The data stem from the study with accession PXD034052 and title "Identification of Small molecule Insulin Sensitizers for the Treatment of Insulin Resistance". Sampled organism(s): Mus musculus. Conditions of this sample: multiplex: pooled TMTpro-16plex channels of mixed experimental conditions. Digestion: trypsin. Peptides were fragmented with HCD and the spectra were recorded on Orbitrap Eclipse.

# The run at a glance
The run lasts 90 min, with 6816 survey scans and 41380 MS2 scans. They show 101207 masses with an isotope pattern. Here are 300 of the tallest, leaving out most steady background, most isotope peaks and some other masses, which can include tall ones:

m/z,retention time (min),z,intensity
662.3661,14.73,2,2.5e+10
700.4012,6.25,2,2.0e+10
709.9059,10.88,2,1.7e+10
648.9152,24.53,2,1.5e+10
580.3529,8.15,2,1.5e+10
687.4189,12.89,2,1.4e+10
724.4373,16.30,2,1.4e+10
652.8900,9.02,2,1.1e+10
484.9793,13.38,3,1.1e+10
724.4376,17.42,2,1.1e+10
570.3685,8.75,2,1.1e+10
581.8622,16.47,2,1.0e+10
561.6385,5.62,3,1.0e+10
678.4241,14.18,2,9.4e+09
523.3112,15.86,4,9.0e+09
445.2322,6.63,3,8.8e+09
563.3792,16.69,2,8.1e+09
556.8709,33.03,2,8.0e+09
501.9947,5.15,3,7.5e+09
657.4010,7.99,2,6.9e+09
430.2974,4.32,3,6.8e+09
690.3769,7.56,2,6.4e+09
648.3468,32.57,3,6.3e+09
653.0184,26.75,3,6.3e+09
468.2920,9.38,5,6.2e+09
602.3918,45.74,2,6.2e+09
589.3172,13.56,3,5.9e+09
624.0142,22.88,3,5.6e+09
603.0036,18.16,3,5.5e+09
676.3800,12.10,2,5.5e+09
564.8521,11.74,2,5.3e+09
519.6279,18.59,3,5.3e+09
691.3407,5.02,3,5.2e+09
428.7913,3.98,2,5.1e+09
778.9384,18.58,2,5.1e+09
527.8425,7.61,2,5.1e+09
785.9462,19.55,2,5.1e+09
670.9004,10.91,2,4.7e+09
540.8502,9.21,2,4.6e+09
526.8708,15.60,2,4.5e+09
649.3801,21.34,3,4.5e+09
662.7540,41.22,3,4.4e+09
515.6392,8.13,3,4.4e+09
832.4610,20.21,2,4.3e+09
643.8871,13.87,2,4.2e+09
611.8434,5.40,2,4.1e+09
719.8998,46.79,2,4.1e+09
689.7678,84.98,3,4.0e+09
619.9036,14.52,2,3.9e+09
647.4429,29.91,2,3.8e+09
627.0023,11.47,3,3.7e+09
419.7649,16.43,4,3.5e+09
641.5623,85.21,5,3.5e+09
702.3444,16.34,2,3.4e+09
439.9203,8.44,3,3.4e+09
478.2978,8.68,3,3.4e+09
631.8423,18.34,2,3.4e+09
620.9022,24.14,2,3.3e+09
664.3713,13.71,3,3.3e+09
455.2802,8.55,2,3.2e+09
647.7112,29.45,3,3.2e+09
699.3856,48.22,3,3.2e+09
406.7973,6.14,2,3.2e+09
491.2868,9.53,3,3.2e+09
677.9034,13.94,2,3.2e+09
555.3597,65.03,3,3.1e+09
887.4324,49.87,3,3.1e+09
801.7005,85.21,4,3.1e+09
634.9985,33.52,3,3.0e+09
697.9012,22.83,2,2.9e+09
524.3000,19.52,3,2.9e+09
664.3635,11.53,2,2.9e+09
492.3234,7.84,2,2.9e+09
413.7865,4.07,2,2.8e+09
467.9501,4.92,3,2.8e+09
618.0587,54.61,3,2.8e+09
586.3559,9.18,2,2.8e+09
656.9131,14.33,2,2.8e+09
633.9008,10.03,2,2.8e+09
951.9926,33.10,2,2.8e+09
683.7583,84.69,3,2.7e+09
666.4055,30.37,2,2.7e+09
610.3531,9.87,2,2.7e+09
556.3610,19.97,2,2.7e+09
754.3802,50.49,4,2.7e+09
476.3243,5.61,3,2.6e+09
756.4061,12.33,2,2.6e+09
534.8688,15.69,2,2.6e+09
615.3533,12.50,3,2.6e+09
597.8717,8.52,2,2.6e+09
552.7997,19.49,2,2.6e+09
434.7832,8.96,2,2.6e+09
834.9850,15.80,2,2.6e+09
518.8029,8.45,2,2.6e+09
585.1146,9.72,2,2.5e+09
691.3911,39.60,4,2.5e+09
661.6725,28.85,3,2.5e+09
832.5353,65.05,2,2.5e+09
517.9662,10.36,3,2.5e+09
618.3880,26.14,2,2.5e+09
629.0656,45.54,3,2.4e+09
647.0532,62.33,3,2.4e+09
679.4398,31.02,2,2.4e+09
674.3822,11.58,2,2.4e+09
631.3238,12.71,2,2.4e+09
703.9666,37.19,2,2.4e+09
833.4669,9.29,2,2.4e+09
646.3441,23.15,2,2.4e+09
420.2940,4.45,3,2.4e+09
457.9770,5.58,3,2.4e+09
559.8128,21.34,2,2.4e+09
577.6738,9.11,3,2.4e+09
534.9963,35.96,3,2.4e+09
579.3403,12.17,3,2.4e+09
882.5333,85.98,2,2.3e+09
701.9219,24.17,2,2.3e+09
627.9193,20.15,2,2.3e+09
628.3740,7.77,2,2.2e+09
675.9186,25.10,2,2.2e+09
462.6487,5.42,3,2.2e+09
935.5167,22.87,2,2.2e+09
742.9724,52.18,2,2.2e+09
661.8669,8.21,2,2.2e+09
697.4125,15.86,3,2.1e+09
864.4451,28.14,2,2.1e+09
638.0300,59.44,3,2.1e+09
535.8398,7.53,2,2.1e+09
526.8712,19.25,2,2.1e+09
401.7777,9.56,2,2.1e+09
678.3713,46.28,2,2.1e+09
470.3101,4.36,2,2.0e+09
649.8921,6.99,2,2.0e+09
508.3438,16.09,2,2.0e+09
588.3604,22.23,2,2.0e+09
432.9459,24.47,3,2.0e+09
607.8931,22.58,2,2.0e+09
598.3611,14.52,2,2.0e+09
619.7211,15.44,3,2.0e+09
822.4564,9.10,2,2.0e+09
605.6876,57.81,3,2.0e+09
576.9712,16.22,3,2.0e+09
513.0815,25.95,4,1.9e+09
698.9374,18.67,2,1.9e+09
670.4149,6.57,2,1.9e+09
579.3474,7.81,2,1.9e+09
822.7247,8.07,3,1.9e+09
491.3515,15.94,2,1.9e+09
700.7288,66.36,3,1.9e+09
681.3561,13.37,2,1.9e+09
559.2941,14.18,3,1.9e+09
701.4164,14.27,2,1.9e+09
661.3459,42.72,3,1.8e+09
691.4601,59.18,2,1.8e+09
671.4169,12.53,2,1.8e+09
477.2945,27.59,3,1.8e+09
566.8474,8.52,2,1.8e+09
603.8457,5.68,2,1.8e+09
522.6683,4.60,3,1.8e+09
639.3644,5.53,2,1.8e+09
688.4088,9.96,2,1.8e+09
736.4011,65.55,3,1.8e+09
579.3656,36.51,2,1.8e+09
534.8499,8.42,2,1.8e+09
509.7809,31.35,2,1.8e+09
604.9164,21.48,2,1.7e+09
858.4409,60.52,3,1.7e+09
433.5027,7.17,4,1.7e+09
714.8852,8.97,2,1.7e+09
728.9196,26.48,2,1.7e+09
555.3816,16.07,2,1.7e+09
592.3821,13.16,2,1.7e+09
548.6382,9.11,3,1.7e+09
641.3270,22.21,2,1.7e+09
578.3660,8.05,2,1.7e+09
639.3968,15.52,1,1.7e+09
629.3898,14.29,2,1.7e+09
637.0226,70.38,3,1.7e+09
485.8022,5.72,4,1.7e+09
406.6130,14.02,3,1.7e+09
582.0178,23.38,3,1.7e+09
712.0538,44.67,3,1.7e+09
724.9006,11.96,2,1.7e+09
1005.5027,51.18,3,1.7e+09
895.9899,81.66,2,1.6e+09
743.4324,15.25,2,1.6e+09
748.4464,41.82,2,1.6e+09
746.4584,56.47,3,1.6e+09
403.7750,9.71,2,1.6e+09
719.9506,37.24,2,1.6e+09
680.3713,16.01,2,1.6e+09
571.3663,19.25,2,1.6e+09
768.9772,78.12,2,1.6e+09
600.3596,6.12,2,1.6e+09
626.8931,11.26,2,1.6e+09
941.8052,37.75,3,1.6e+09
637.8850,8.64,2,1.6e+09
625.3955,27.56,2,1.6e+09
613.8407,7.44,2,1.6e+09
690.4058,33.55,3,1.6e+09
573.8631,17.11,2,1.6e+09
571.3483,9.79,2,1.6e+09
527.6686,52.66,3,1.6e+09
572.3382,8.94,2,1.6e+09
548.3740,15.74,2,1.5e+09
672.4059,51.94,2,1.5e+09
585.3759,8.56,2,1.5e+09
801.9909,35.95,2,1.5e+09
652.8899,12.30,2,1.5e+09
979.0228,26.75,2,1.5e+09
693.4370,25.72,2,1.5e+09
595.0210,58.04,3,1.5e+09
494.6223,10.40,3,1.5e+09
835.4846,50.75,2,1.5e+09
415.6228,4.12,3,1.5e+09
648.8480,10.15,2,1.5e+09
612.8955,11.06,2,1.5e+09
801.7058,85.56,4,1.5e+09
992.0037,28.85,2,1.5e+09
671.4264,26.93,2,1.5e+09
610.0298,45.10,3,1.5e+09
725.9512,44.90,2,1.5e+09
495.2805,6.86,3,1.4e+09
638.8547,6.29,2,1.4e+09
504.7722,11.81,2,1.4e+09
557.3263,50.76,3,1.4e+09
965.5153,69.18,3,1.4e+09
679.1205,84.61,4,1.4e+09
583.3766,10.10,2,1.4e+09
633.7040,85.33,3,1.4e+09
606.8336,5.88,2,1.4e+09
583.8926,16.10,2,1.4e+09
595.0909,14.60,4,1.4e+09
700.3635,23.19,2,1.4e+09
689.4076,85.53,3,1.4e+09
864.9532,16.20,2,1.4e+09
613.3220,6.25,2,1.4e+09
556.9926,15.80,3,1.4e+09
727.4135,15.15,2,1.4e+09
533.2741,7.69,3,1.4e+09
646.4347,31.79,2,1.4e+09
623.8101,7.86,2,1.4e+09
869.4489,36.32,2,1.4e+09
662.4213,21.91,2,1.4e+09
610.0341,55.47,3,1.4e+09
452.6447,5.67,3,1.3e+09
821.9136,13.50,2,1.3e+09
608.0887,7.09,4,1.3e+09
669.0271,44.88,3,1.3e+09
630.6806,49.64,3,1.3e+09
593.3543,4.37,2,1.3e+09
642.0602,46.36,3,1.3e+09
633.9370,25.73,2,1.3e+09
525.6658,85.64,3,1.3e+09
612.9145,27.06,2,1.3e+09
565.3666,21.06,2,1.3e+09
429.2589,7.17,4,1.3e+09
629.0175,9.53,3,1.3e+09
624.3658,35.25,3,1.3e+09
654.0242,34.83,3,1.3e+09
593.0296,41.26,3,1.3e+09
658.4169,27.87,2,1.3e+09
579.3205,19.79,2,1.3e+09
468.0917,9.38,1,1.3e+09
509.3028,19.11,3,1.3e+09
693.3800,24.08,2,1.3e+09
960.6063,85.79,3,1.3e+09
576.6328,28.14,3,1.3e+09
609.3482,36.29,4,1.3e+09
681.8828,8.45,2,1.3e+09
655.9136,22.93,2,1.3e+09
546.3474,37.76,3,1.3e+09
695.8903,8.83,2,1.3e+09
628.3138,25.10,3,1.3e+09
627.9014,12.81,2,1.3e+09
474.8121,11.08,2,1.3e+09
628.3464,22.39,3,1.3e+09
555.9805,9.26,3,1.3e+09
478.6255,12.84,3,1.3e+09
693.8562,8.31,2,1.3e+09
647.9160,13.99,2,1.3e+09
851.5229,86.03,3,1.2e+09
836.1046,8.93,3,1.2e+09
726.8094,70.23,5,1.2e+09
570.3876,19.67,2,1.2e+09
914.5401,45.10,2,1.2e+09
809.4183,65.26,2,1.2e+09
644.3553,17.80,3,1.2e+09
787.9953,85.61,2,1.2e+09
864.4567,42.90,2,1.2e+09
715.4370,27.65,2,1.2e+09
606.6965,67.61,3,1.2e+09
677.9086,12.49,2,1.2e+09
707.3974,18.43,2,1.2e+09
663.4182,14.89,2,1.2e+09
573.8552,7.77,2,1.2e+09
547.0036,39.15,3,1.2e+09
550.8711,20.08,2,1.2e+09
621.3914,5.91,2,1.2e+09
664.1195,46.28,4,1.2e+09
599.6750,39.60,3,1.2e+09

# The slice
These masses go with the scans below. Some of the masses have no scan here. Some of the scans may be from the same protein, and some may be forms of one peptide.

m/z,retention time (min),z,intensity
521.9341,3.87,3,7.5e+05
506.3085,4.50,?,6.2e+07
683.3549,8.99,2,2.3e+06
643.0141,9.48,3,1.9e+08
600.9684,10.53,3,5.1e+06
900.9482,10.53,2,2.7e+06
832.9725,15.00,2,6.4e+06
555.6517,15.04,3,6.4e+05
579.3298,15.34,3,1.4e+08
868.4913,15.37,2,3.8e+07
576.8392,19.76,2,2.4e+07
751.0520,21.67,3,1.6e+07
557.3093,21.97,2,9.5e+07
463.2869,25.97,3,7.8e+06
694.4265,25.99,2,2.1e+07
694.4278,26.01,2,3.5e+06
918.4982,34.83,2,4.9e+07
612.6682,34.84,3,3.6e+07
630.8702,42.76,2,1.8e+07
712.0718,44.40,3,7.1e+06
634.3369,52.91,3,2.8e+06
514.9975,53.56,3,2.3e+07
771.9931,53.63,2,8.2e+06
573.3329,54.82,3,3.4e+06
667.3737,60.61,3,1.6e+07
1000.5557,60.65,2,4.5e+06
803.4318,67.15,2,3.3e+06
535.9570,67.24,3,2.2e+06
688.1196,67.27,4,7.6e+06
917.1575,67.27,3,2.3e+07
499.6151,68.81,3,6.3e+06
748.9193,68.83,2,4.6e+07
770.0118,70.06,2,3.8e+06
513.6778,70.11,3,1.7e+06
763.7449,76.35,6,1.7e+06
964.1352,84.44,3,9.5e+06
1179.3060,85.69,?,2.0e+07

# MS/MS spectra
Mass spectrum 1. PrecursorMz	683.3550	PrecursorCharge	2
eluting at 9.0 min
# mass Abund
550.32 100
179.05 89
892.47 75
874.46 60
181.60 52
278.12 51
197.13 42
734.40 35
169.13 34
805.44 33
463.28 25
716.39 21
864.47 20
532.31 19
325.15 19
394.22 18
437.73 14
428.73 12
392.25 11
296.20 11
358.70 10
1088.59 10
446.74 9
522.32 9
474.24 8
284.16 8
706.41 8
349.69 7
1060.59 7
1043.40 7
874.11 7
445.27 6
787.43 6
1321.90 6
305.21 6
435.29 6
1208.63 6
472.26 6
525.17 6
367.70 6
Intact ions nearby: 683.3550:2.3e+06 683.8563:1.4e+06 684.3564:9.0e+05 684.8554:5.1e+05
Identified fragments:
179.05 → y1
278.12 → y2
474.24 → y4
392.25 → b1
463.28 → b2
550.32 → b3
734.40 → b5
805.44 → b6
892.47 → b7
1088.59 → b9
445.27 → b2-H2O
532.31 → b3-H2O
716.39 → b5-H2O
787.43 → b6-H2O
874.46 → b7-H2O
435.29 → a2
522.32 → a3
706.41 → a5
864.47 → a7
1060.59 → a9
169.13 → internal-PV-CO
197.13 → internal-PV
284.16 → internal-SPV
296.20 → internal-PVV
305.21 → tag ion
Best candidate: [+304.2071]-SASPSASPVVC[+57.0215] [99%]

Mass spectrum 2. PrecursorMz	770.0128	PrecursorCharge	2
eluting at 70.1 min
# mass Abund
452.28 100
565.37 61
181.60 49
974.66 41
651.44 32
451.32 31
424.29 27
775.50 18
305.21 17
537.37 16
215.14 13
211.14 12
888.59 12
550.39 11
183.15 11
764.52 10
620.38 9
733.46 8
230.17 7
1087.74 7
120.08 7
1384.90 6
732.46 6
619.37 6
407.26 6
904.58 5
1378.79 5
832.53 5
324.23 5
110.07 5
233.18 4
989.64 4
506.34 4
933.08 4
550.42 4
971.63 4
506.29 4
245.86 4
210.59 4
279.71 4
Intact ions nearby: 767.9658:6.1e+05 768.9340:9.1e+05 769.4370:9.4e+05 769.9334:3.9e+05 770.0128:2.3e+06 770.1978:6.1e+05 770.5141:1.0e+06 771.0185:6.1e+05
Identified fragments:
451.32 → y1
550.39 → y2
651.44 → y3
764.52 → y4
974.66 → y6
1087.74 → y7
452.28 → b1
565.37 → b2
775.50 → b4
888.59 → b5
989.64 → b6
971.63 → b6-H2O
424.29 → a1
537.37 → a2
183.15 → internal-IP-CO
211.14 → internal-IP
215.14 → internal-IT
324.23 → internal-IPL
120.08 → imm F
305.21 → tag ion
Best candidate: [+304.2071]-FIPLITVK[+304.2071] [99%]

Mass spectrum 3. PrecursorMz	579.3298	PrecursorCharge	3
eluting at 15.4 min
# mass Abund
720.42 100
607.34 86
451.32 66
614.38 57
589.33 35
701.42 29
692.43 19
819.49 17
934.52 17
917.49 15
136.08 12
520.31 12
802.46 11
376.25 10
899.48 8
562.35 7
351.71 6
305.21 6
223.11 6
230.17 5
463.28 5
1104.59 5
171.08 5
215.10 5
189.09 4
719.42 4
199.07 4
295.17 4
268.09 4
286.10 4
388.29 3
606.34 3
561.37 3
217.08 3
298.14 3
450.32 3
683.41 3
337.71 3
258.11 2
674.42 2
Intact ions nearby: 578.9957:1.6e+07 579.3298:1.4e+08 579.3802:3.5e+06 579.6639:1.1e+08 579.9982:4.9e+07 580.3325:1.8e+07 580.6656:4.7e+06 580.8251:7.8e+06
Identified fragments:
451.32 → y1
614.38 → y2
701.42 → y3
802.46 → y4
917.49 → y5
376.25 → b1
463.28 → b2
520.31 → b3
607.34 → b4
720.42 → b5
819.49 → b6
934.52 → b7
683.41 → y3-H2O
899.48 → y5-H2O
589.33 → b4-H2O
1104.59 → b9-H2O
692.43 → a5
171.08 → internal-TS-H2O
189.09 → internal-TS
199.07 → internal-DT-H2O
215.10 → internal-VD
217.08 → internal-DT
136.08 → imm Y
305.21 → tag ion
Best candidate: [+304.2071]-ASGSLVDTSYK[+304.2071] [99%]

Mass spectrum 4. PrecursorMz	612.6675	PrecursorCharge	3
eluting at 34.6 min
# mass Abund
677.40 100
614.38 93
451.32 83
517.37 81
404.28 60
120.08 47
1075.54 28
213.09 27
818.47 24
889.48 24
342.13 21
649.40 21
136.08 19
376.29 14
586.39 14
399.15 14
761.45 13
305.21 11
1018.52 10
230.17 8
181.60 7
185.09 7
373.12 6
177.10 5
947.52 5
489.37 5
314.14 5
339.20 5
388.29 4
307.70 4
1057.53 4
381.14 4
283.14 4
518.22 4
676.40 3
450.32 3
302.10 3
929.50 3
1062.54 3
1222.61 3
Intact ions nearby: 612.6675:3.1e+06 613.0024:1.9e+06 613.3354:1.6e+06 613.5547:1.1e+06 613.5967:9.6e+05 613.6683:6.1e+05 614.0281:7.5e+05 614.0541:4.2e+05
Identified fragments:
451.32 → y1
614.38 → y2
307.70 → y2(2+)
761.45 → y3
818.47 → y4
947.52 → y5
1062.54 → y6
404.28 → b1
517.37 → b2
677.40 → b3
889.48 → b5
1018.52 → b6
1075.54 → b7
1222.61 → b8
929.50 → y5-H2O
1057.53 → b7-H2O
376.29 → a1
489.37 → a2
649.40 → a3
185.09 → internal-PD-CO
213.09 → internal-PD
302.10 → internal-DEG
342.13 → internal-PDE
373.12 → internal-C[+57.0215]PD
399.15 → internal-PDEG
120.08 → imm F
136.08 → imm Y
305.21 → tag ion
Best candidate: [+304.2071]-VIC[+57.0215]PDEGFYK[+304.2071] [99%]

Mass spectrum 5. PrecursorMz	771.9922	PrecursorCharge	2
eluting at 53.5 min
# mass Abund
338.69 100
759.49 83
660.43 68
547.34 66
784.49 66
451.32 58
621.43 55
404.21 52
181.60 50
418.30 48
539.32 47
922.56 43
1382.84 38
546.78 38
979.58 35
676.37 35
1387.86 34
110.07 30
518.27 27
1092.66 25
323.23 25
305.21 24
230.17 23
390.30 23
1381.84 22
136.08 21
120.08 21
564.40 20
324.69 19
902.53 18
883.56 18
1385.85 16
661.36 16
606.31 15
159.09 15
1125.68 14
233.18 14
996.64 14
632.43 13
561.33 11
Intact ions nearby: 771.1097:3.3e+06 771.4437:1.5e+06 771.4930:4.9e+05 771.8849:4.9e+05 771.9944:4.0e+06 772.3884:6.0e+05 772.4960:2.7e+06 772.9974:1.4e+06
Identified fragments:
451.32 → y1
564.40 → y2
621.43 → y3
784.49 → y4
883.56 → y5
996.64 → y6
1125.68 → y7
418.30 → b1
547.34 → b2
660.43 → b3
759.49 → b4
922.56 → b5
979.58 → b6
1092.66 → b7
390.30 → a1
632.43 → a3
136.08 → imm Y
305.21 → tag ion
Best candidate: [+304.2071]-LELVYGIK[+304.2071] [99%]

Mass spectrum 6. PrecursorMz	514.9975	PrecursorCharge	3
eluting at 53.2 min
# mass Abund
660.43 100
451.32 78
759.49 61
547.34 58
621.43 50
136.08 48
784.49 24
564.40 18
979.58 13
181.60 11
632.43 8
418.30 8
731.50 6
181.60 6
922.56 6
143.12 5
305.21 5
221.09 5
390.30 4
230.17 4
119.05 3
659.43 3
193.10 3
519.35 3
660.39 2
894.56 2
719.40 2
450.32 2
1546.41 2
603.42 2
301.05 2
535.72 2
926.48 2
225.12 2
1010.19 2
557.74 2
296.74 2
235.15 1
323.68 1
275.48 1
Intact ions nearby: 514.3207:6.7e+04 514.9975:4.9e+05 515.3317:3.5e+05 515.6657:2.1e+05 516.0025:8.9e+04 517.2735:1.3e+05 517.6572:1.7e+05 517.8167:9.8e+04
Same neutral mass as scan 5, in a different charge state and at about the same time. Shared peaks include scan 5's b3, b4, b5, b6, y1, y2, y3 and y4.
Identified fragments:
451.32 → y1
564.40 → y2
621.43 → y3
784.49 → y4
418.30 → b1
547.34 → b2
660.43 → b3
759.49 → b4
922.56 → b5
979.58 → b6
603.42 → y3-H2O
390.30 → a1
519.35 → a2
632.43 → a3
731.50 → a4
894.56 → a5
193.10 → internal-YG-CO
221.09 → internal-YG
136.08 → imm Y
305.21 → tag ion
Best candidate: [+304.2071]-LELVYGIK[+304.2071] [99%]

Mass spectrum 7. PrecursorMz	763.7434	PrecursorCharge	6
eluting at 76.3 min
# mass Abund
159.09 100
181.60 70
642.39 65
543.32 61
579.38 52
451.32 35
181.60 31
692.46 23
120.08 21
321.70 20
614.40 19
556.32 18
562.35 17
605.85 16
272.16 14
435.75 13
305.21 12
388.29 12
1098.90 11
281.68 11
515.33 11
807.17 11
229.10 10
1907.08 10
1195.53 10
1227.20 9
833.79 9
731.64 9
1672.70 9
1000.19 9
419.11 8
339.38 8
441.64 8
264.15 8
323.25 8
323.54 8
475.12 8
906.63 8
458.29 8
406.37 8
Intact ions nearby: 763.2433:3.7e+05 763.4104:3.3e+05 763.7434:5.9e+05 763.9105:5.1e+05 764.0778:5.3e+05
Identified fragments:
451.32 → y1
579.38 → y2
692.46 → y3
543.32 → b2
272.16 → b2(2+)
642.39 → b3
321.70 → b3(2+)
435.75 → b5(2+)
556.32 → b7(2+)
605.85 → b8(2+)
562.35 → y2-NH3
281.68 → y2-NH3(2+)
515.33 → a2
614.40 → a3
229.10 → internal-PM
159.09 → imm W
305.21 → tag ion
Best candidate: [+304.2071]-THVPMLQVWTADK[+304.2071]PHPQEEYLDC[+57.0215]LWAQIQK[+304.2071] as its M+3 isotope [80%]; else something else [20%]

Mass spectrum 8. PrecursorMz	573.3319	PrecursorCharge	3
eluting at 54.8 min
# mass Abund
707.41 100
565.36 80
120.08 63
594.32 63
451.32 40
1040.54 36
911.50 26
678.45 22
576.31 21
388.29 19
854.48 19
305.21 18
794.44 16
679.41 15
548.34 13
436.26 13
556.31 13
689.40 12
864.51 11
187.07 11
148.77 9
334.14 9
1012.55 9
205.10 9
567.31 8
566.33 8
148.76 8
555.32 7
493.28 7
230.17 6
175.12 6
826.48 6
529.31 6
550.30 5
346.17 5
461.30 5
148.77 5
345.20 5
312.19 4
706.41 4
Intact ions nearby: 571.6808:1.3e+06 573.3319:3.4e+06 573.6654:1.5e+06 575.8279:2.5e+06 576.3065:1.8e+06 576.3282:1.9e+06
Identified fragments:
451.32 → y1
565.36 → y2
678.45 → y3
864.51 → y5
436.26 → b1
493.28 → b2
594.32 → b3
707.41 → b4
854.48 → b5
911.50 → b6
1040.54 → b7
548.34 → y2-NH3
576.31 → b3-H2O
689.40 → b4-H2O
566.33 → a3
679.41 → a4
826.48 → a5
1012.55 → a7
187.07 → internal-GE
205.10 → internal-FG
334.14 → internal-FGE
120.08 → imm F
305.21 → tag ion
Best candidate: [+304.2071]-MGTLFGELNK[+304.2071] [99%]

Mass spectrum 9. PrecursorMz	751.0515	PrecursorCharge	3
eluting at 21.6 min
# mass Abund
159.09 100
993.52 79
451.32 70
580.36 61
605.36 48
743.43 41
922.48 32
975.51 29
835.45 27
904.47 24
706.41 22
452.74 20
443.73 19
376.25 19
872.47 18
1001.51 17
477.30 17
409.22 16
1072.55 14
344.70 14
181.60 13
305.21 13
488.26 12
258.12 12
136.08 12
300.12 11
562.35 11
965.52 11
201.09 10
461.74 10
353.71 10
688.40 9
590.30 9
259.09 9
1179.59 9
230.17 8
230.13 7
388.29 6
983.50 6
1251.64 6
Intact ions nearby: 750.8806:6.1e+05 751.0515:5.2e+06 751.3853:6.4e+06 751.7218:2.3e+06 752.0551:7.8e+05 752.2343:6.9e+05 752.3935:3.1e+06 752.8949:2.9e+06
Identified fragments:
451.32 → y1
580.36 → y2
743.43 → y3
872.47 → y4
1001.51 → y5
1072.55 → y6
376.25 → b1
477.30 → b2
605.36 → b3
706.41 → b4
835.45 → b5
922.48 → b6
993.52 → b7
1179.59 → b8
562.35 → y2-H2O
983.50 → y5-H2O
688.40 → b4-H2O
904.47 → b6-H2O
975.51 → b7-H2O
965.52 → a7
201.09 → internal-AE
230.13 → internal-AW-CO
258.12 → internal-AW
259.09 → internal-EE
136.08 → imm Y
159.09 → imm W
305.21 → tag ion
Best candidate: [+304.2071]-ATQTESAWAEEYEK[+304.2071] [99%]

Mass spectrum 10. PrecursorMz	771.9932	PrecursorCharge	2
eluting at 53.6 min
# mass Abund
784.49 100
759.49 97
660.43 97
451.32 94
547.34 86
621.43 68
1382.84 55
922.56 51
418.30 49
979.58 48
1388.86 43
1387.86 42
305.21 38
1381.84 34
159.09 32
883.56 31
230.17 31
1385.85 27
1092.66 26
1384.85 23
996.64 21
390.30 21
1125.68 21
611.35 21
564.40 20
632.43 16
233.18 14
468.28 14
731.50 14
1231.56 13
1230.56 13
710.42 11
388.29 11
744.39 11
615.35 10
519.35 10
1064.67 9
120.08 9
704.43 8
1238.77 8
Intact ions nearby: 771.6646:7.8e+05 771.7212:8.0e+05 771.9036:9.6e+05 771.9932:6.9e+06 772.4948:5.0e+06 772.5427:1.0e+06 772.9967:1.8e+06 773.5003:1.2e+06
The same neutral mass as scan 6, at another charge and at about the same time. Recurring here: that scan's b3, b4, b5, b6, y1, y2, y3 and y4.
Identified fragments:
451.32 → y1
564.40 → y2
621.43 → y3
784.49 → y4
883.56 → y5
996.64 → y6
1125.68 → y7
418.30 → b1
547.34 → b2
660.43 → b3
759.49 → b4
922.56 → b5
979.58 → b6
1092.66 → b7
390.30 → a1
519.35 → a2
632.43 → a3
731.50 → a4
1064.67 → a7
305.21 → tag ion
Best candidate: [+304.2071]-LELVYGIK[+304.2071] [99%]

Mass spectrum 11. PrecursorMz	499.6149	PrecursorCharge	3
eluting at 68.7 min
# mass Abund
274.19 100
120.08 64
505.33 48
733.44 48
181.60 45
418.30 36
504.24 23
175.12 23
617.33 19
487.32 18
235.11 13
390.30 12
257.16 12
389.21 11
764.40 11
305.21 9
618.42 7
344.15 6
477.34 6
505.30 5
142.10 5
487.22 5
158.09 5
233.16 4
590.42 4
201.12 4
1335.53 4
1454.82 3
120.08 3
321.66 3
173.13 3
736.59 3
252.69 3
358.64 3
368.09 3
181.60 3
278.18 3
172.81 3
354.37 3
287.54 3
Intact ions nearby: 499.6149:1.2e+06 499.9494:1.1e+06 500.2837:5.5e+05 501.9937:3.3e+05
Identified fragments:
175.12 → y1
274.19 → y2
389.21 → y3
504.24 → y4
617.33 → y5
764.40 → y6
418.30 → b1
505.33 → b2
618.42 → b3
733.44 → b4
158.09 → y1-NH3
257.16 → y2-NH3
487.22 → y4-NH3
487.32 → b2-H2O
390.30 → a1
477.34 → a2
590.42 → a3
173.13 → internal-SL-CO
201.12 → internal-SL
344.15 → internal-LDD
120.08 → imm F
305.21 → tag ion
Best candidate: [+304.2071]-LSLDFLDDVR [99%]

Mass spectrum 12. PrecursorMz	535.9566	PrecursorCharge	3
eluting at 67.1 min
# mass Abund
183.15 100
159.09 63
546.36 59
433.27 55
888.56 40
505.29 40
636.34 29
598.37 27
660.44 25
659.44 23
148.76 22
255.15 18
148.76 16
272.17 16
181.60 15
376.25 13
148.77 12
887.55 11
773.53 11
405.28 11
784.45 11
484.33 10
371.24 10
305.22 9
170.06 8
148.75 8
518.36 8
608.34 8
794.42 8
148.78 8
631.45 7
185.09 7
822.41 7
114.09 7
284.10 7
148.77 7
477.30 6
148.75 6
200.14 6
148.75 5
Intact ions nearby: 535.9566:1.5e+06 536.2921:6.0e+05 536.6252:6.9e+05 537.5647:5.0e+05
Identified fragments:
272.17 → y2
371.24 → y3
484.33 → y4
598.37 → y5
784.45 → y6
376.25 → b1
505.29 → b2
636.34 → b3
822.41 → b4
255.15 → y2-NH3
477.30 → a2
608.34 → a3
794.42 → a4
159.09 → imm W
305.22 → tag ion
Best candidate: [+304.2071]-AEMWWNLVPR [99%]

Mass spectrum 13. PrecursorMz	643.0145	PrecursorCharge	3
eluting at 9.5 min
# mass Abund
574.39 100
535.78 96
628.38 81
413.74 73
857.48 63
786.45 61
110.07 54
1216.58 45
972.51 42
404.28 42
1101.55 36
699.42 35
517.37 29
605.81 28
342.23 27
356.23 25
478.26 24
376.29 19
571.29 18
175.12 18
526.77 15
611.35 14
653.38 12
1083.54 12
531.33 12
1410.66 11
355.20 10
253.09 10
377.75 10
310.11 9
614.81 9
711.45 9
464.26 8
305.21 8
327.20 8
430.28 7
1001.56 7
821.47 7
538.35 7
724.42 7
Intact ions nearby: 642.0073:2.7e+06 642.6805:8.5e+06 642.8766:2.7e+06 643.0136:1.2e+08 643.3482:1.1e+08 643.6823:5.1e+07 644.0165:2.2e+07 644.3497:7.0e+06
Identified fragments:
175.12 → y1
430.28 → y4
531.33 → y5
628.38 → y6
699.42 → y7
786.45 → y8
857.48 → y9
972.51 → y10
1101.55 → y11
1216.58 → y12
1410.66 → y14
404.28 → b1
517.37 → b2
574.39 → b3
711.45 → b4
356.23 → b4(2+)
413.74 → b5(2+)
478.26 → b6(2+)
535.78 → b7(2+)
571.29 → b8(2+)
614.81 → b9(2+)
611.35 → y6-NH3
1083.54 → y11-H2O
526.77 → b7-H2O(2+)
605.81 → b9-H2O(2+)
376.29 → a1
253.09 → internal-HD
310.11 → internal-GHD
355.20 → internal-PTGV
110.07 → imm H
305.21 → tag ion
Best candidate: [+304.2071]-VIGHDEDASAPTGVVR [99%]

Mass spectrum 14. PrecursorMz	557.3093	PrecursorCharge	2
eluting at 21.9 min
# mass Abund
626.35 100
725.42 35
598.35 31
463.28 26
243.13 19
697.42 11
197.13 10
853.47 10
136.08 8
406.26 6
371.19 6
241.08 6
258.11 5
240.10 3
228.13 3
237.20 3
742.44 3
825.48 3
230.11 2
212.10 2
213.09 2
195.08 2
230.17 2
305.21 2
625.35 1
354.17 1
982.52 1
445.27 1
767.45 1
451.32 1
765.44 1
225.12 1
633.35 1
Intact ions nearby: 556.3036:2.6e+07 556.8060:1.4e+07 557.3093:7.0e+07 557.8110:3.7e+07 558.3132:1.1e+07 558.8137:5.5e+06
Identified fragments:
406.26 → b1
463.28 → b2
626.35 → b3
725.42 → b4
853.47 → b5
982.52 → b6
243.13 → y2-H2O
371.19 → y3-H2O
445.27 → b2-H2O
598.35 → a3
697.42 → a4
825.48 → a5
228.13 → internal-VQ
230.11 → internal-QE-CO
240.10 → internal-QE-H2O
258.11 → internal-QE
136.08 → imm Y
305.21 → tag ion
Best candidate: [+304.2071]-TGYVQEL [99%]

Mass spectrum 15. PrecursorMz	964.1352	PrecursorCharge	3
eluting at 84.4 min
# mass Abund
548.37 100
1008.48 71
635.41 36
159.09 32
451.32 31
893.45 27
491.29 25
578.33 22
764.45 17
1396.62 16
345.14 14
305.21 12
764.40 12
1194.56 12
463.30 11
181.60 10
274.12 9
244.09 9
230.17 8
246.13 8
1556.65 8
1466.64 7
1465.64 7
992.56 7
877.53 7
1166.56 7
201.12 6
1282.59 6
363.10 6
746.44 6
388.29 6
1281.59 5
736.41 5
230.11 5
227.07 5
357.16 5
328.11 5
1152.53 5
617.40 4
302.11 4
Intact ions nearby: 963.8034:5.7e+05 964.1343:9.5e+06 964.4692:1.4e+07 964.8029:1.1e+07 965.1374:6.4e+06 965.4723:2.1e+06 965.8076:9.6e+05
Identified fragments:
451.32 → y1
548.37 → y2
635.41 → y3
764.45 → y4
877.53 → y5
992.56 → y6
491.29 → b1
578.33 → b2
764.40 → b3
893.45 → b4
1008.48 → b5
1194.56 → b6
1281.59 → b7
1396.62 → b8
1556.65 → b9
617.40 → y3-H2O
746.44 → y4-H2O
463.30 → a1
736.41 → a3
1166.56 → a6
230.11 → internal-TQ
244.09 → internal-QD
274.12 → internal-SW
302.11 → internal-DW
345.14 → internal-TQD
363.10 → internal-SDC[+57.0215]
159.09 → imm W
305.21 → tag ion
1282.59 → b7 13C
Best candidate: [+304.2071]-WSWEDWSDC[+57.0215]LTQDLESPK[+304.2071] [99%]

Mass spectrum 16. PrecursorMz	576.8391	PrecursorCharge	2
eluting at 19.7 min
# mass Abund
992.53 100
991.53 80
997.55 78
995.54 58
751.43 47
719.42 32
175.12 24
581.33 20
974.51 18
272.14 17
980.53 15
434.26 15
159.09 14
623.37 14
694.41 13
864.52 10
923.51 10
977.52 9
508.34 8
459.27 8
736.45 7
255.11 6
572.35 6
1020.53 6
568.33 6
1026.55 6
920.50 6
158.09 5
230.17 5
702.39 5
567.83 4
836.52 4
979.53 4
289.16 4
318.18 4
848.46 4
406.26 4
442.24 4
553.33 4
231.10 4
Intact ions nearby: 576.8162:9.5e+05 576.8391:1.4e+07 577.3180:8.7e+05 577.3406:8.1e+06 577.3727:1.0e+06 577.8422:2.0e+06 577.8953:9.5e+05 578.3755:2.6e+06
Identified fragments:
175.12 → y1
289.16 → y2
459.27 → y4
572.35 → y5
719.42 → y6
434.26 → b1
581.33 → b2
694.41 → b3
751.43 → b4
864.52 → b5
158.09 → y1-NH3
272.14 → y2-NH3
442.24 → y4-NH3
702.39 → y6-NH3
406.26 → a1
553.33 → a2
836.52 → a5
567.83 → parent-H2O(2+)
568.33 → parent-NH3(2+)
318.18 → internal-FLG
Best candidate: [+304.2071]-EFLGINR [99%]

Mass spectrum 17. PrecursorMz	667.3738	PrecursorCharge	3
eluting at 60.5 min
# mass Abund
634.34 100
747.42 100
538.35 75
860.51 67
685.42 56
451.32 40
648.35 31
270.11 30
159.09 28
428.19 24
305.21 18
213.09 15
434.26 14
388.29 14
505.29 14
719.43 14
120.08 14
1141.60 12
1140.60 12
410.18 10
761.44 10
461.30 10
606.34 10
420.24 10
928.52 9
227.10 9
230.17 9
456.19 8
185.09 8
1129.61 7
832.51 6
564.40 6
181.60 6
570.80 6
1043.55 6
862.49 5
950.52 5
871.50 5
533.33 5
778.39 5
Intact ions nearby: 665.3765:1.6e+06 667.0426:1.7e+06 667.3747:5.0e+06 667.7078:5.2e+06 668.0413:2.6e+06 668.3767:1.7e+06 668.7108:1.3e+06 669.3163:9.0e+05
Identified fragments:
451.32 → y1
538.35 → y2
685.42 → y3
871.50 → y4
928.52 → y5
1043.55 → y6
1140.60 → y7
570.80 → y7(2+)
434.26 → b1
505.29 → b2
634.34 → b3
747.42 → b4
860.51 → b5
1129.61 → b8
606.34 → a3
719.43 → a4
832.51 → a5
185.09 → internal-PD-CO
213.09 → internal-PD
270.11 → internal-PDG
456.19 → internal-PDGW
120.08 → imm F
159.09 → imm W
305.21 → tag ion
1141.60 → y7 13C
Best candidate: [+304.2071]-EAEIIPDGWFSK[+304.2071] [99%]

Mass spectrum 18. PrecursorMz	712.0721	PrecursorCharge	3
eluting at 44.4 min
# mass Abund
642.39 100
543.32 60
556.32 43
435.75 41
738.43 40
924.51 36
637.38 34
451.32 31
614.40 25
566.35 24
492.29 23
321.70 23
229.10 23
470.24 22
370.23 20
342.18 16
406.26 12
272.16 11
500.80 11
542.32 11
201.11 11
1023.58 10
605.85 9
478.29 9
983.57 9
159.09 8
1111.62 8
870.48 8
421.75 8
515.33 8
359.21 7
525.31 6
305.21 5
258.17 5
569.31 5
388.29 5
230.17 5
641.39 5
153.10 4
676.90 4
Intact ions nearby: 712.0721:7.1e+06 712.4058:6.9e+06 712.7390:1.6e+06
Identified fragments:
451.32 → y1
566.35 → y2
637.38 → y3
738.43 → y4
924.51 → y5
1023.58 → y6
406.26 → b1
543.32 → b2
272.16 → b2(2+)
642.39 → b3
321.70 → b3(2+)
370.23 → b4(2+)
870.48 → b5
435.75 → b5(2+)
983.57 → b6
492.29 → b6(2+)
1111.62 → b7
556.32 → b7(2+)
605.85 → b8(2+)
525.31 → b2-H2O
515.33 → a2
614.40 → a3
201.11 → internal-PM-CO
229.10 → internal-PM
342.18 → internal-PML
470.24 → internal-PMLQ
569.31 → internal-PMLQV
159.09 → imm W
305.21 → tag ion
Best candidate: [+304.2071]-THVPMLQVWTADK[+304.2071] [99%]

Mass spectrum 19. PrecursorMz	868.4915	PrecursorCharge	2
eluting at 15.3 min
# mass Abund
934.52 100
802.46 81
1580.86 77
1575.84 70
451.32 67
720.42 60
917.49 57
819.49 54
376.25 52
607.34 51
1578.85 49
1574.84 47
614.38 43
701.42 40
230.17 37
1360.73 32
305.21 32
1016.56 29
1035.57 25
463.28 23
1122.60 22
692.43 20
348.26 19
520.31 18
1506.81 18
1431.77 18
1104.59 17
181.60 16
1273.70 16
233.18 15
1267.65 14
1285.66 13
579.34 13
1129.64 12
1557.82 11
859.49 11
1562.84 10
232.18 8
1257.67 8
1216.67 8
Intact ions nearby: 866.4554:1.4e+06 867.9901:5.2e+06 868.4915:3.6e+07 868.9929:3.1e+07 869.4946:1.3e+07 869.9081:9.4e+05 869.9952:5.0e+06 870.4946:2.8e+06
The same neutral mass as scan 3, in a different charge state and at about the same time. Recurring here: that scan's b5, b6, b7, y1, y2, y3, y4 and y5.
Identified fragments:
451.32 → y1
614.38 → y2
701.42 → y3
802.46 → y4
917.49 → y5
1016.56 → y6
1129.64 → y7
1216.67 → y8
1273.70 → y9
1360.73 → y10
376.25 → b1
463.28 → b2
520.31 → b3
607.34 → b4
720.42 → b5
819.49 → b6
934.52 → b7
1035.57 → b8
1122.60 → b9
1285.66 → b10
1104.59 → b9-H2O
1267.65 → b10-H2O
348.26 → a1
579.34 → a4
692.43 → a5
1257.67 → a10
859.49 → parent-H2O(2+)
305.21 → tag ion
Best candidate: [+304.2071]-ASGSLVDTSYK[+304.2071] [99%]

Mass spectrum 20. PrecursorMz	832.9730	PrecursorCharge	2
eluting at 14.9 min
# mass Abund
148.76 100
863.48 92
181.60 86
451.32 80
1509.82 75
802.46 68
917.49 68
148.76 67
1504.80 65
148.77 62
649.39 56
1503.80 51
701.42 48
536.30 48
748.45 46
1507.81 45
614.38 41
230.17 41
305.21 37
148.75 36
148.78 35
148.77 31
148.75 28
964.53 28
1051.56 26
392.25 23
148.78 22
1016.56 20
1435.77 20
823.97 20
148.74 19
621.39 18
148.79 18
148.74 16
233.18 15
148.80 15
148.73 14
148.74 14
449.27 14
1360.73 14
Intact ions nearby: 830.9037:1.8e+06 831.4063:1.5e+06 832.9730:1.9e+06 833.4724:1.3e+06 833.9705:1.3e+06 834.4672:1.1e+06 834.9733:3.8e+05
Relative to scan 3, the neutral mass is about 71.04 Da lighter. Shared peaks include that scan's y1, y2, y3, y4 and y5. Moved by the same mass: that scan's b2 to 392.25 (b1 here), b3 to 449.27 (b2 here), b4 to 536.30 (b3 here), b5 to 649.39 (b4 here), b6 to 748.45 (b5 here).
Identified fragments:
451.32 → y1
614.38 → y2
701.42 → y3
802.46 → y4
917.49 → y5
1016.56 → y6
392.25 → b1
449.27 → b2
536.30 → b3
649.39 → b4
748.45 → b5
863.48 → b6
964.53 → b7
1051.56 → b8
621.39 → a4
823.97 → parent-H2O(2+)
305.21 → tag ion
Best candidate: [+304.2071]-SGSLVDTSYK[+304.2071] [99%]

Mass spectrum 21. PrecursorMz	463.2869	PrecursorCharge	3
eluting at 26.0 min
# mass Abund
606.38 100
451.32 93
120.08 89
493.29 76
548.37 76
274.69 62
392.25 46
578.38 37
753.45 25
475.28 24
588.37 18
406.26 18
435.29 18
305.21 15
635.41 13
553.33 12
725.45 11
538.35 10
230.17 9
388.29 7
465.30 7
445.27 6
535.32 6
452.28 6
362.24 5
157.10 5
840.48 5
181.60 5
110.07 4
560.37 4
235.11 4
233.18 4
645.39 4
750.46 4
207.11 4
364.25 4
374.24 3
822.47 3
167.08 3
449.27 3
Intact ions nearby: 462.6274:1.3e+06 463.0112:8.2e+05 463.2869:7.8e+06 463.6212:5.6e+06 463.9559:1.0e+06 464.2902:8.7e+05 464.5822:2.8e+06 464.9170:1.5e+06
Identified fragments:
451.32 → y1
548.37 → y2
274.69 → y2(2+)
635.41 → y3
406.26 → b1
493.29 → b2
606.38 → b3
753.45 → b4
840.48 → b5
475.28 → b2-H2O
588.37 → b3-H2O
822.47 → b5-H2O
465.30 → a2
578.38 → a3
725.45 → a4
207.11 → internal-FS-CO
235.11 → internal-FS
120.08 → imm F
305.21 → tag ion
Best candidate: [+304.2071]-TSLFSPK[+304.2071] [98%]

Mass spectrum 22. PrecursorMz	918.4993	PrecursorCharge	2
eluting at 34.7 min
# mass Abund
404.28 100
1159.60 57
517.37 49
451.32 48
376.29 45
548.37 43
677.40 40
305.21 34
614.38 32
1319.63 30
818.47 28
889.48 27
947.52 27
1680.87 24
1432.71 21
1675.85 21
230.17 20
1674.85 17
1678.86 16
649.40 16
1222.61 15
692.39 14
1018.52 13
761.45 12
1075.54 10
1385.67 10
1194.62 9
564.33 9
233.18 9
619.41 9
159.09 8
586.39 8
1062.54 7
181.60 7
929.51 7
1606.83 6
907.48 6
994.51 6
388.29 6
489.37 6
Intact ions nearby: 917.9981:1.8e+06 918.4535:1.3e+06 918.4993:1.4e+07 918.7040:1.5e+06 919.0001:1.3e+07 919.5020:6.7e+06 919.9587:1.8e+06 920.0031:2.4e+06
Same neutral mass as scan 4, at another charge and at about the same time. Recurring here: that scan's b7, b8, y1, y2, y3, y4, y5 and y6.
Identified fragments:
451.32 → y1
614.38 → y2
761.45 → y3
818.47 → y4
947.52 → y5
1062.54 → y6
1159.60 → y7
1319.63 → y8
1432.71 → y9
404.28 → b1
517.37 → b2
677.40 → b3
889.48 → b5
1018.52 → b6
1075.54 → b7
1222.61 → b8
1385.67 → b9
929.51 → y5-H2O
376.29 → a1
489.37 → a2
649.40 → a3
1194.62 → a8
305.21 → tag ion
Best candidate: [+304.2071]-VIC[+57.0215]PDEGFYK[+304.2071] [99%]

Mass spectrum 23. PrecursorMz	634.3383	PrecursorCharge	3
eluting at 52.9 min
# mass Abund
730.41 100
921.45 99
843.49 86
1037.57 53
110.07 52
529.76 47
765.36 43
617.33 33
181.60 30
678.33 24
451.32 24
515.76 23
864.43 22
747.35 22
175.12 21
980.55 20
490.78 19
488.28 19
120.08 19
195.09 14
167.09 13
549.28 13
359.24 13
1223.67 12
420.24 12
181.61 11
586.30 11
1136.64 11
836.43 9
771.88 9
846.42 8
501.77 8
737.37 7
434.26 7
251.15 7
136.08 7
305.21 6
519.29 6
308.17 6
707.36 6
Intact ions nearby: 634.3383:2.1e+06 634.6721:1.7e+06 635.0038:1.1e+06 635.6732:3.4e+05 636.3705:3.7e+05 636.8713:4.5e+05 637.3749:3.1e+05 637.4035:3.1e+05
Identified fragments:
175.12 → y1
359.24 → y3
488.28 → y4
617.33 → y5
730.41 → y6
843.49 → y7
980.55 → y8
490.78 → y8(2+)
1037.57 → y9
519.29 → y9(2+)
1136.64 → y10
1223.67 → y11
420.24 → b1
549.28 → b2
678.33 → b3
765.36 → b4
864.43 → b5
921.45 → b6
529.76 → b7(2+)
586.30 → b8(2+)
707.36 → b10(2+)
771.88 → b11(2+)
747.35 → b4-H2O
846.42 → b5-H2O
737.37 → a4
836.43 → a5
167.09 → internal-GH-CO
195.09 → internal-GH
251.15 → internal-HL
308.17 → internal-GHL
110.07 → imm H
305.21 → tag ion
Best candidate: [+304.2071]-DEESVGHLLEEALR [99%]

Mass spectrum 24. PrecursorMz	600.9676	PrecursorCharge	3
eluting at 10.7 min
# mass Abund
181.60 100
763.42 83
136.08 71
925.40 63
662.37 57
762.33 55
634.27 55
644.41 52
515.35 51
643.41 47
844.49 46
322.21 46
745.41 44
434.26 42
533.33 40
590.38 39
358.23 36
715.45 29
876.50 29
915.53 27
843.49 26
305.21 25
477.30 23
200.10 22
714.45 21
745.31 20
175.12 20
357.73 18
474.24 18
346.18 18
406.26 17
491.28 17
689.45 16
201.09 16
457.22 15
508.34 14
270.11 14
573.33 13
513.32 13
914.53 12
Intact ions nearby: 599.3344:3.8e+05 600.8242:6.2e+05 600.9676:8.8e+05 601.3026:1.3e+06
Identified fragments:
175.12 → y1
346.18 → y3
474.24 → y4
634.27 → y5
762.33 → y6
925.40 → y7
434.26 → b1
533.33 → b2
662.37 → b3
763.42 → b4
876.50 → b5
457.22 → y4-NH3
745.31 → y6-NH3
745.41 → b4-H2O
406.26 → a1
136.08 → imm Y
305.21 → tag ion
Best candidate: [+304.2071]-EVETLYQC[+57.0215]QGNR [99%]

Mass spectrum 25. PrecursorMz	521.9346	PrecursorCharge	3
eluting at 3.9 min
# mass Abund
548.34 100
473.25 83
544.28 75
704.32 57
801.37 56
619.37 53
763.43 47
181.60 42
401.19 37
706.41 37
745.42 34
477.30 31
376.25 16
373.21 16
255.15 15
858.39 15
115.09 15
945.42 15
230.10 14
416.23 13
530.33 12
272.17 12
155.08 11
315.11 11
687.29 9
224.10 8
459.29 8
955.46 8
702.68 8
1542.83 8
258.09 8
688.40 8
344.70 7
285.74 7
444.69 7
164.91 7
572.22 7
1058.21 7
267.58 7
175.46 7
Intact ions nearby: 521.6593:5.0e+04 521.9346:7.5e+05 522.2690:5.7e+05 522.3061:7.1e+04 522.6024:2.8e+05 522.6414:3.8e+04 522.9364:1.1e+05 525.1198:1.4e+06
Identified fragments:
272.17 → y2
416.23 → y4
473.25 → y5
544.28 → y6
704.32 → y7
801.37 → y8
401.19 → y8(2+)
858.39 → y9
945.42 → y10
376.25 → b1
477.30 → b2
548.34 → b3
619.37 → b4
706.41 → b5
763.43 → b6
255.15 → y2-NH3
687.29 → y7-NH3
459.29 → b2-H2O
530.33 → b3-H2O
688.40 → b5-H2O
745.42 → b6-H2O
155.08 → internal-GP
230.10 → internal-PC[+57.0215]-CO
258.09 → internal-PC[+57.0215]
315.11 → internal-GPC[+57.0215]
Best candidate: [+304.2071]-ATAASGPC[+57.0215]AGGSPR [99%]

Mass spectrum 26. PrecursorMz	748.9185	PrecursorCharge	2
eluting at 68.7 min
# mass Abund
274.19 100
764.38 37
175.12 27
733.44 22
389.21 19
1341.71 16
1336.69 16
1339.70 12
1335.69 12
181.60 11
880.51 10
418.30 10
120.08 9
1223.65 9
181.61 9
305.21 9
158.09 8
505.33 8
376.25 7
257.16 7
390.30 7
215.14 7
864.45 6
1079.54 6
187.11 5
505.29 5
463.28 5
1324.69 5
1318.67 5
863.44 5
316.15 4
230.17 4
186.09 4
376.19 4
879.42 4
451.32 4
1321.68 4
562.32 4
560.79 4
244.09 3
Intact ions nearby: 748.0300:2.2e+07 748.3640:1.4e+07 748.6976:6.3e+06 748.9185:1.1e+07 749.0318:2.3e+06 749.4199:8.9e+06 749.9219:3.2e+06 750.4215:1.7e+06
Same neutral mass as scan 11, at another charge and at about the same time. Recurring here: scan 11's b1, b2, b4, y1, y2 and y3.
Identified fragments:
175.12 → y1
274.19 → y2
389.21 → y3
879.42 → y7
1079.54 → y9
418.30 → b1
505.33 → b2
733.44 → b4
880.51 → b5
1223.65 → b8
158.09 → y1-NH3
257.16 → y2-NH3
390.30 → a1
316.15 → internal-SLD
376.19 → internal-LDF
120.08 → imm F
305.21 → tag ion
Best candidate: [+304.2071]-LSLDFLDDVR [99%]

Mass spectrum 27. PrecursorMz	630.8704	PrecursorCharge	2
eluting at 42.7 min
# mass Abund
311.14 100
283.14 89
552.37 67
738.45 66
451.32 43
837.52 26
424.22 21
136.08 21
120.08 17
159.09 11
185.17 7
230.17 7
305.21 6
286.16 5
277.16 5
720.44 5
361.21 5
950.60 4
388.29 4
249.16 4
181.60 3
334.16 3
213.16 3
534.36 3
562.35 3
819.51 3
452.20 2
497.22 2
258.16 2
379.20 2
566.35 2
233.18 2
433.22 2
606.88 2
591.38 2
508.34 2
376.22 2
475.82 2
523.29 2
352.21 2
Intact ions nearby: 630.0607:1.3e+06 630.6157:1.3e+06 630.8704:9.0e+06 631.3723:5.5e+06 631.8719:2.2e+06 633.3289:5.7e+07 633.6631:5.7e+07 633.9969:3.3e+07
Identified fragments:
451.32 → y1
552.37 → y2
738.45 → y3
837.52 → y4
950.60 → y5
311.14 → b2
424.22 → b3
523.29 → b4
534.36 → y2-H2O
720.44 → y3-H2O
819.51 → y4-H2O
283.14 → a2
185.17 → internal-IV-CO
213.16 → internal-IV
249.16 → internal-YI-CO
258.16 → internal-VW-CO
277.16 → internal-YI
286.16 → internal-VW
376.22 → internal-YIV
120.08 → imm F
136.08 → imm Y
159.09 → imm W
305.21 → tag ion
Best candidate: FYIVWTK[+304.2071] [98%]

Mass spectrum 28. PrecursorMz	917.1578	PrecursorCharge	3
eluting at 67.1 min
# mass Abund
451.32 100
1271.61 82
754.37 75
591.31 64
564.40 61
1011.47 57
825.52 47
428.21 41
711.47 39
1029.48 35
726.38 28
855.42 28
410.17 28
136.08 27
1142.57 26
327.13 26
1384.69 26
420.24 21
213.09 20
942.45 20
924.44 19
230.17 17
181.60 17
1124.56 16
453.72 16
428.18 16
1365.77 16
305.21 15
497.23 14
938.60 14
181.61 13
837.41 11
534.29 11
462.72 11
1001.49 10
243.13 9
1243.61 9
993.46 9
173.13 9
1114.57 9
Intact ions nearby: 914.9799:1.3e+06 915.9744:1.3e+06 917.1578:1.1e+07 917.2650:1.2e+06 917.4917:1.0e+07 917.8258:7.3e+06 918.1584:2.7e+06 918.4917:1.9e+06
Identified fragments:
451.32 → y1
564.40 → y2
711.47 → y3
825.52 → y4
938.60 → y5
1365.77 → y9
420.24 → b1
534.29 → b2
591.31 → b3
754.37 → b4
855.42 → b5
942.45 → b6
1029.48 → b7
1142.57 → b8
1271.61 → b9
1384.69 → b10
837.41 → b5-H2O
924.44 → b6-H2O
1011.47 → b7-H2O
1124.56 → b8-H2O
726.38 → a4
1001.49 → a7
1114.57 → a8
1243.61 → a9
213.09 → internal-PD
243.13 → internal-LE
327.13 → internal-PDN
428.18 → internal-PDNT
136.08 → imm Y
305.21 → tag ion
Best candidate: [+304.2071]-DNGYTSSLELPDNTLNFIK[+304.2071] [99%]

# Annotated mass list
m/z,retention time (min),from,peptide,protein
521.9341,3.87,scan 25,[+304.2071]-ATAASGPC[+57.0215]AGGSPR,Ndc1
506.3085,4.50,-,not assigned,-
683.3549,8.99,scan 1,[+304.2071]-SASPSASPVVC[+57.0215],Fstl1
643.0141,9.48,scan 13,[+304.2071]-VIGHDEDASAPTGVVR,Irgm1
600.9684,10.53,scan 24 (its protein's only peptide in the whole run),[+304.2071]-EVETLYQC[+57.0215]QGNR,Mknk1 (rests on one peptide)
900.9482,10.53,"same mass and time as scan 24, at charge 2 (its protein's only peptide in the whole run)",[+304.2071]-EVETLYQC[+57.0215]QGNR,Mknk1 (rests on one peptide)
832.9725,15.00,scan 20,[+304.2071]-SGSLVDTSYK[+304.2071],Ndc1
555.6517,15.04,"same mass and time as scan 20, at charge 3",[+304.2071]-SGSLVDTSYK[+304.2071],Ndc1
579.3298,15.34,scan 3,[+304.2071]-ASGSLVDTSYK[+304.2071],Ndc1
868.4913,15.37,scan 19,[+304.2071]-ASGSLVDTSYK[+304.2071],Ndc1
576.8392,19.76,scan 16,[+304.2071]-EFLGINR,Fnbp4
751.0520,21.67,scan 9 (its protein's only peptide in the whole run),[+304.2071]-ATQTESAWAEEYEK[+304.2071],Fam117b (rests on one peptide)
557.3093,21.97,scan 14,[+304.2071]-TGYVQEL,Fstl1
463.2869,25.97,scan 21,[+304.2071]-TSLFSPK[+304.2071],Ndc1
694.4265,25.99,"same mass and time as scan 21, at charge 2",[+304.2071]-TSLFSPK[+304.2071],Ndc1
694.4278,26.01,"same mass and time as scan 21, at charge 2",[+304.2071]-TSLFSPK[+304.2071],Ndc1
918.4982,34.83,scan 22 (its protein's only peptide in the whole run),[+304.2071]-VIC[+57.0215]PDEGFYK[+304.2071],Ube2m (rests on one peptide)
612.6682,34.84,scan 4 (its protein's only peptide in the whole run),[+304.2071]-VIC[+57.0215]PDEGFYK[+304.2071],Ube2m (rests on one peptide)
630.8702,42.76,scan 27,FYIVWTK[+304.2071],Irgm1
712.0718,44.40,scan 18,[+304.2071]-THVPMLQVWTADK[+304.2071],Ncbp1
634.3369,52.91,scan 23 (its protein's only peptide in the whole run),[+304.2071]-DEESVGHLLEEALR,Crppa (rests on one peptide)
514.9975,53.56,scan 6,[+304.2071]-LELVYGIK[+304.2071],Irgm1
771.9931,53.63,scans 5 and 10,[+304.2071]-LELVYGIK[+304.2071],Irgm1
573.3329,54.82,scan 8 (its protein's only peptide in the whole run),[+304.2071]-MGTLFGELNK[+304.2071],Fam241a (rests on one peptide)
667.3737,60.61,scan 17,[+304.2071]-EAEIIPDGWFSK[+304.2071],Fstl1
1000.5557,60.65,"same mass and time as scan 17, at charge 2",[+304.2071]-EAEIIPDGWFSK[+304.2071],Fstl1
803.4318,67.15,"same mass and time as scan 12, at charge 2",[+304.2071]-AEMWWNLVPR,Sema4c
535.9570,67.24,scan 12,[+304.2071]-AEMWWNLVPR,Sema4c
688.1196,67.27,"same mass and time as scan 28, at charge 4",[+304.2071]-DNGYTSSLELPDNTLNFIK[+304.2071],Sema4c
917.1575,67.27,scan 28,[+304.2071]-DNGYTSSLELPDNTLNFIK[+304.2071],Sema4c
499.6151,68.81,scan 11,[+304.2071]-LSLDFLDDVR,Sec11a
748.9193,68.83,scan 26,[+304.2071]-LSLDFLDDVR,Sec11a
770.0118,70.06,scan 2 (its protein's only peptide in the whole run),[+304.2071]-FIPLITVK[+304.2071],Rrn3 (rests on one peptide)
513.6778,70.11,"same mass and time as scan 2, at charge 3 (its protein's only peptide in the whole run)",[+304.2071]-FIPLITVK[+304.2071],Rrn3 (rests on one peptide)
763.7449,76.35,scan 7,[+304.2071]-THVPMLQVWTADK[+304.2071]PHPQEEYLDC[+57.0215]LWAQIQK[+304.2071] as its M+3 isotope (uncertain),"Ncbp1, if the peptide is right"
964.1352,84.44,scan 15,[+304.2071]-WSWEDWSDC[+57.0215]LTQDLESPK[+304.2071],Ncbp1
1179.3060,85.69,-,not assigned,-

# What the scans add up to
- Scans 1, 14 and 17: 3 peptides of Follistatin-related protein 1 (Fstl1, Q62356). These scans cover residues 101-111, 128-139 and 282-288 of its 306 residues.
- Scans 3, 19, 20, 21 and 25: 4 peptides of Nucleoporin NDC1 (Ndc1, Q8VCB1). These scans cover residues 2-15, 430-436 and 617-627 of its 673 residues.
- Scans 5, 6, 10, 13 and 27: 3 peptides of Immunity-related GTPase family M protein 1 (Irgm1, Q60766). These scans cover residues 59-66, 98-113 and 185-191 of its 409 residues.
- Scans 12 and 28: 2 peptides of Semaphorin-4C (Sema4c, Q64151). These scans cover residues 21-30 and 377-395 of its 834 residues.
- Scans 15 and 18: 2 peptides of Nuclear cap-binding protein subunit 1 (Ncbp1, Q3UYV9). These scans cover residues 209-221 and 428-445 of its 790 residues. Scan 7 may belong here too.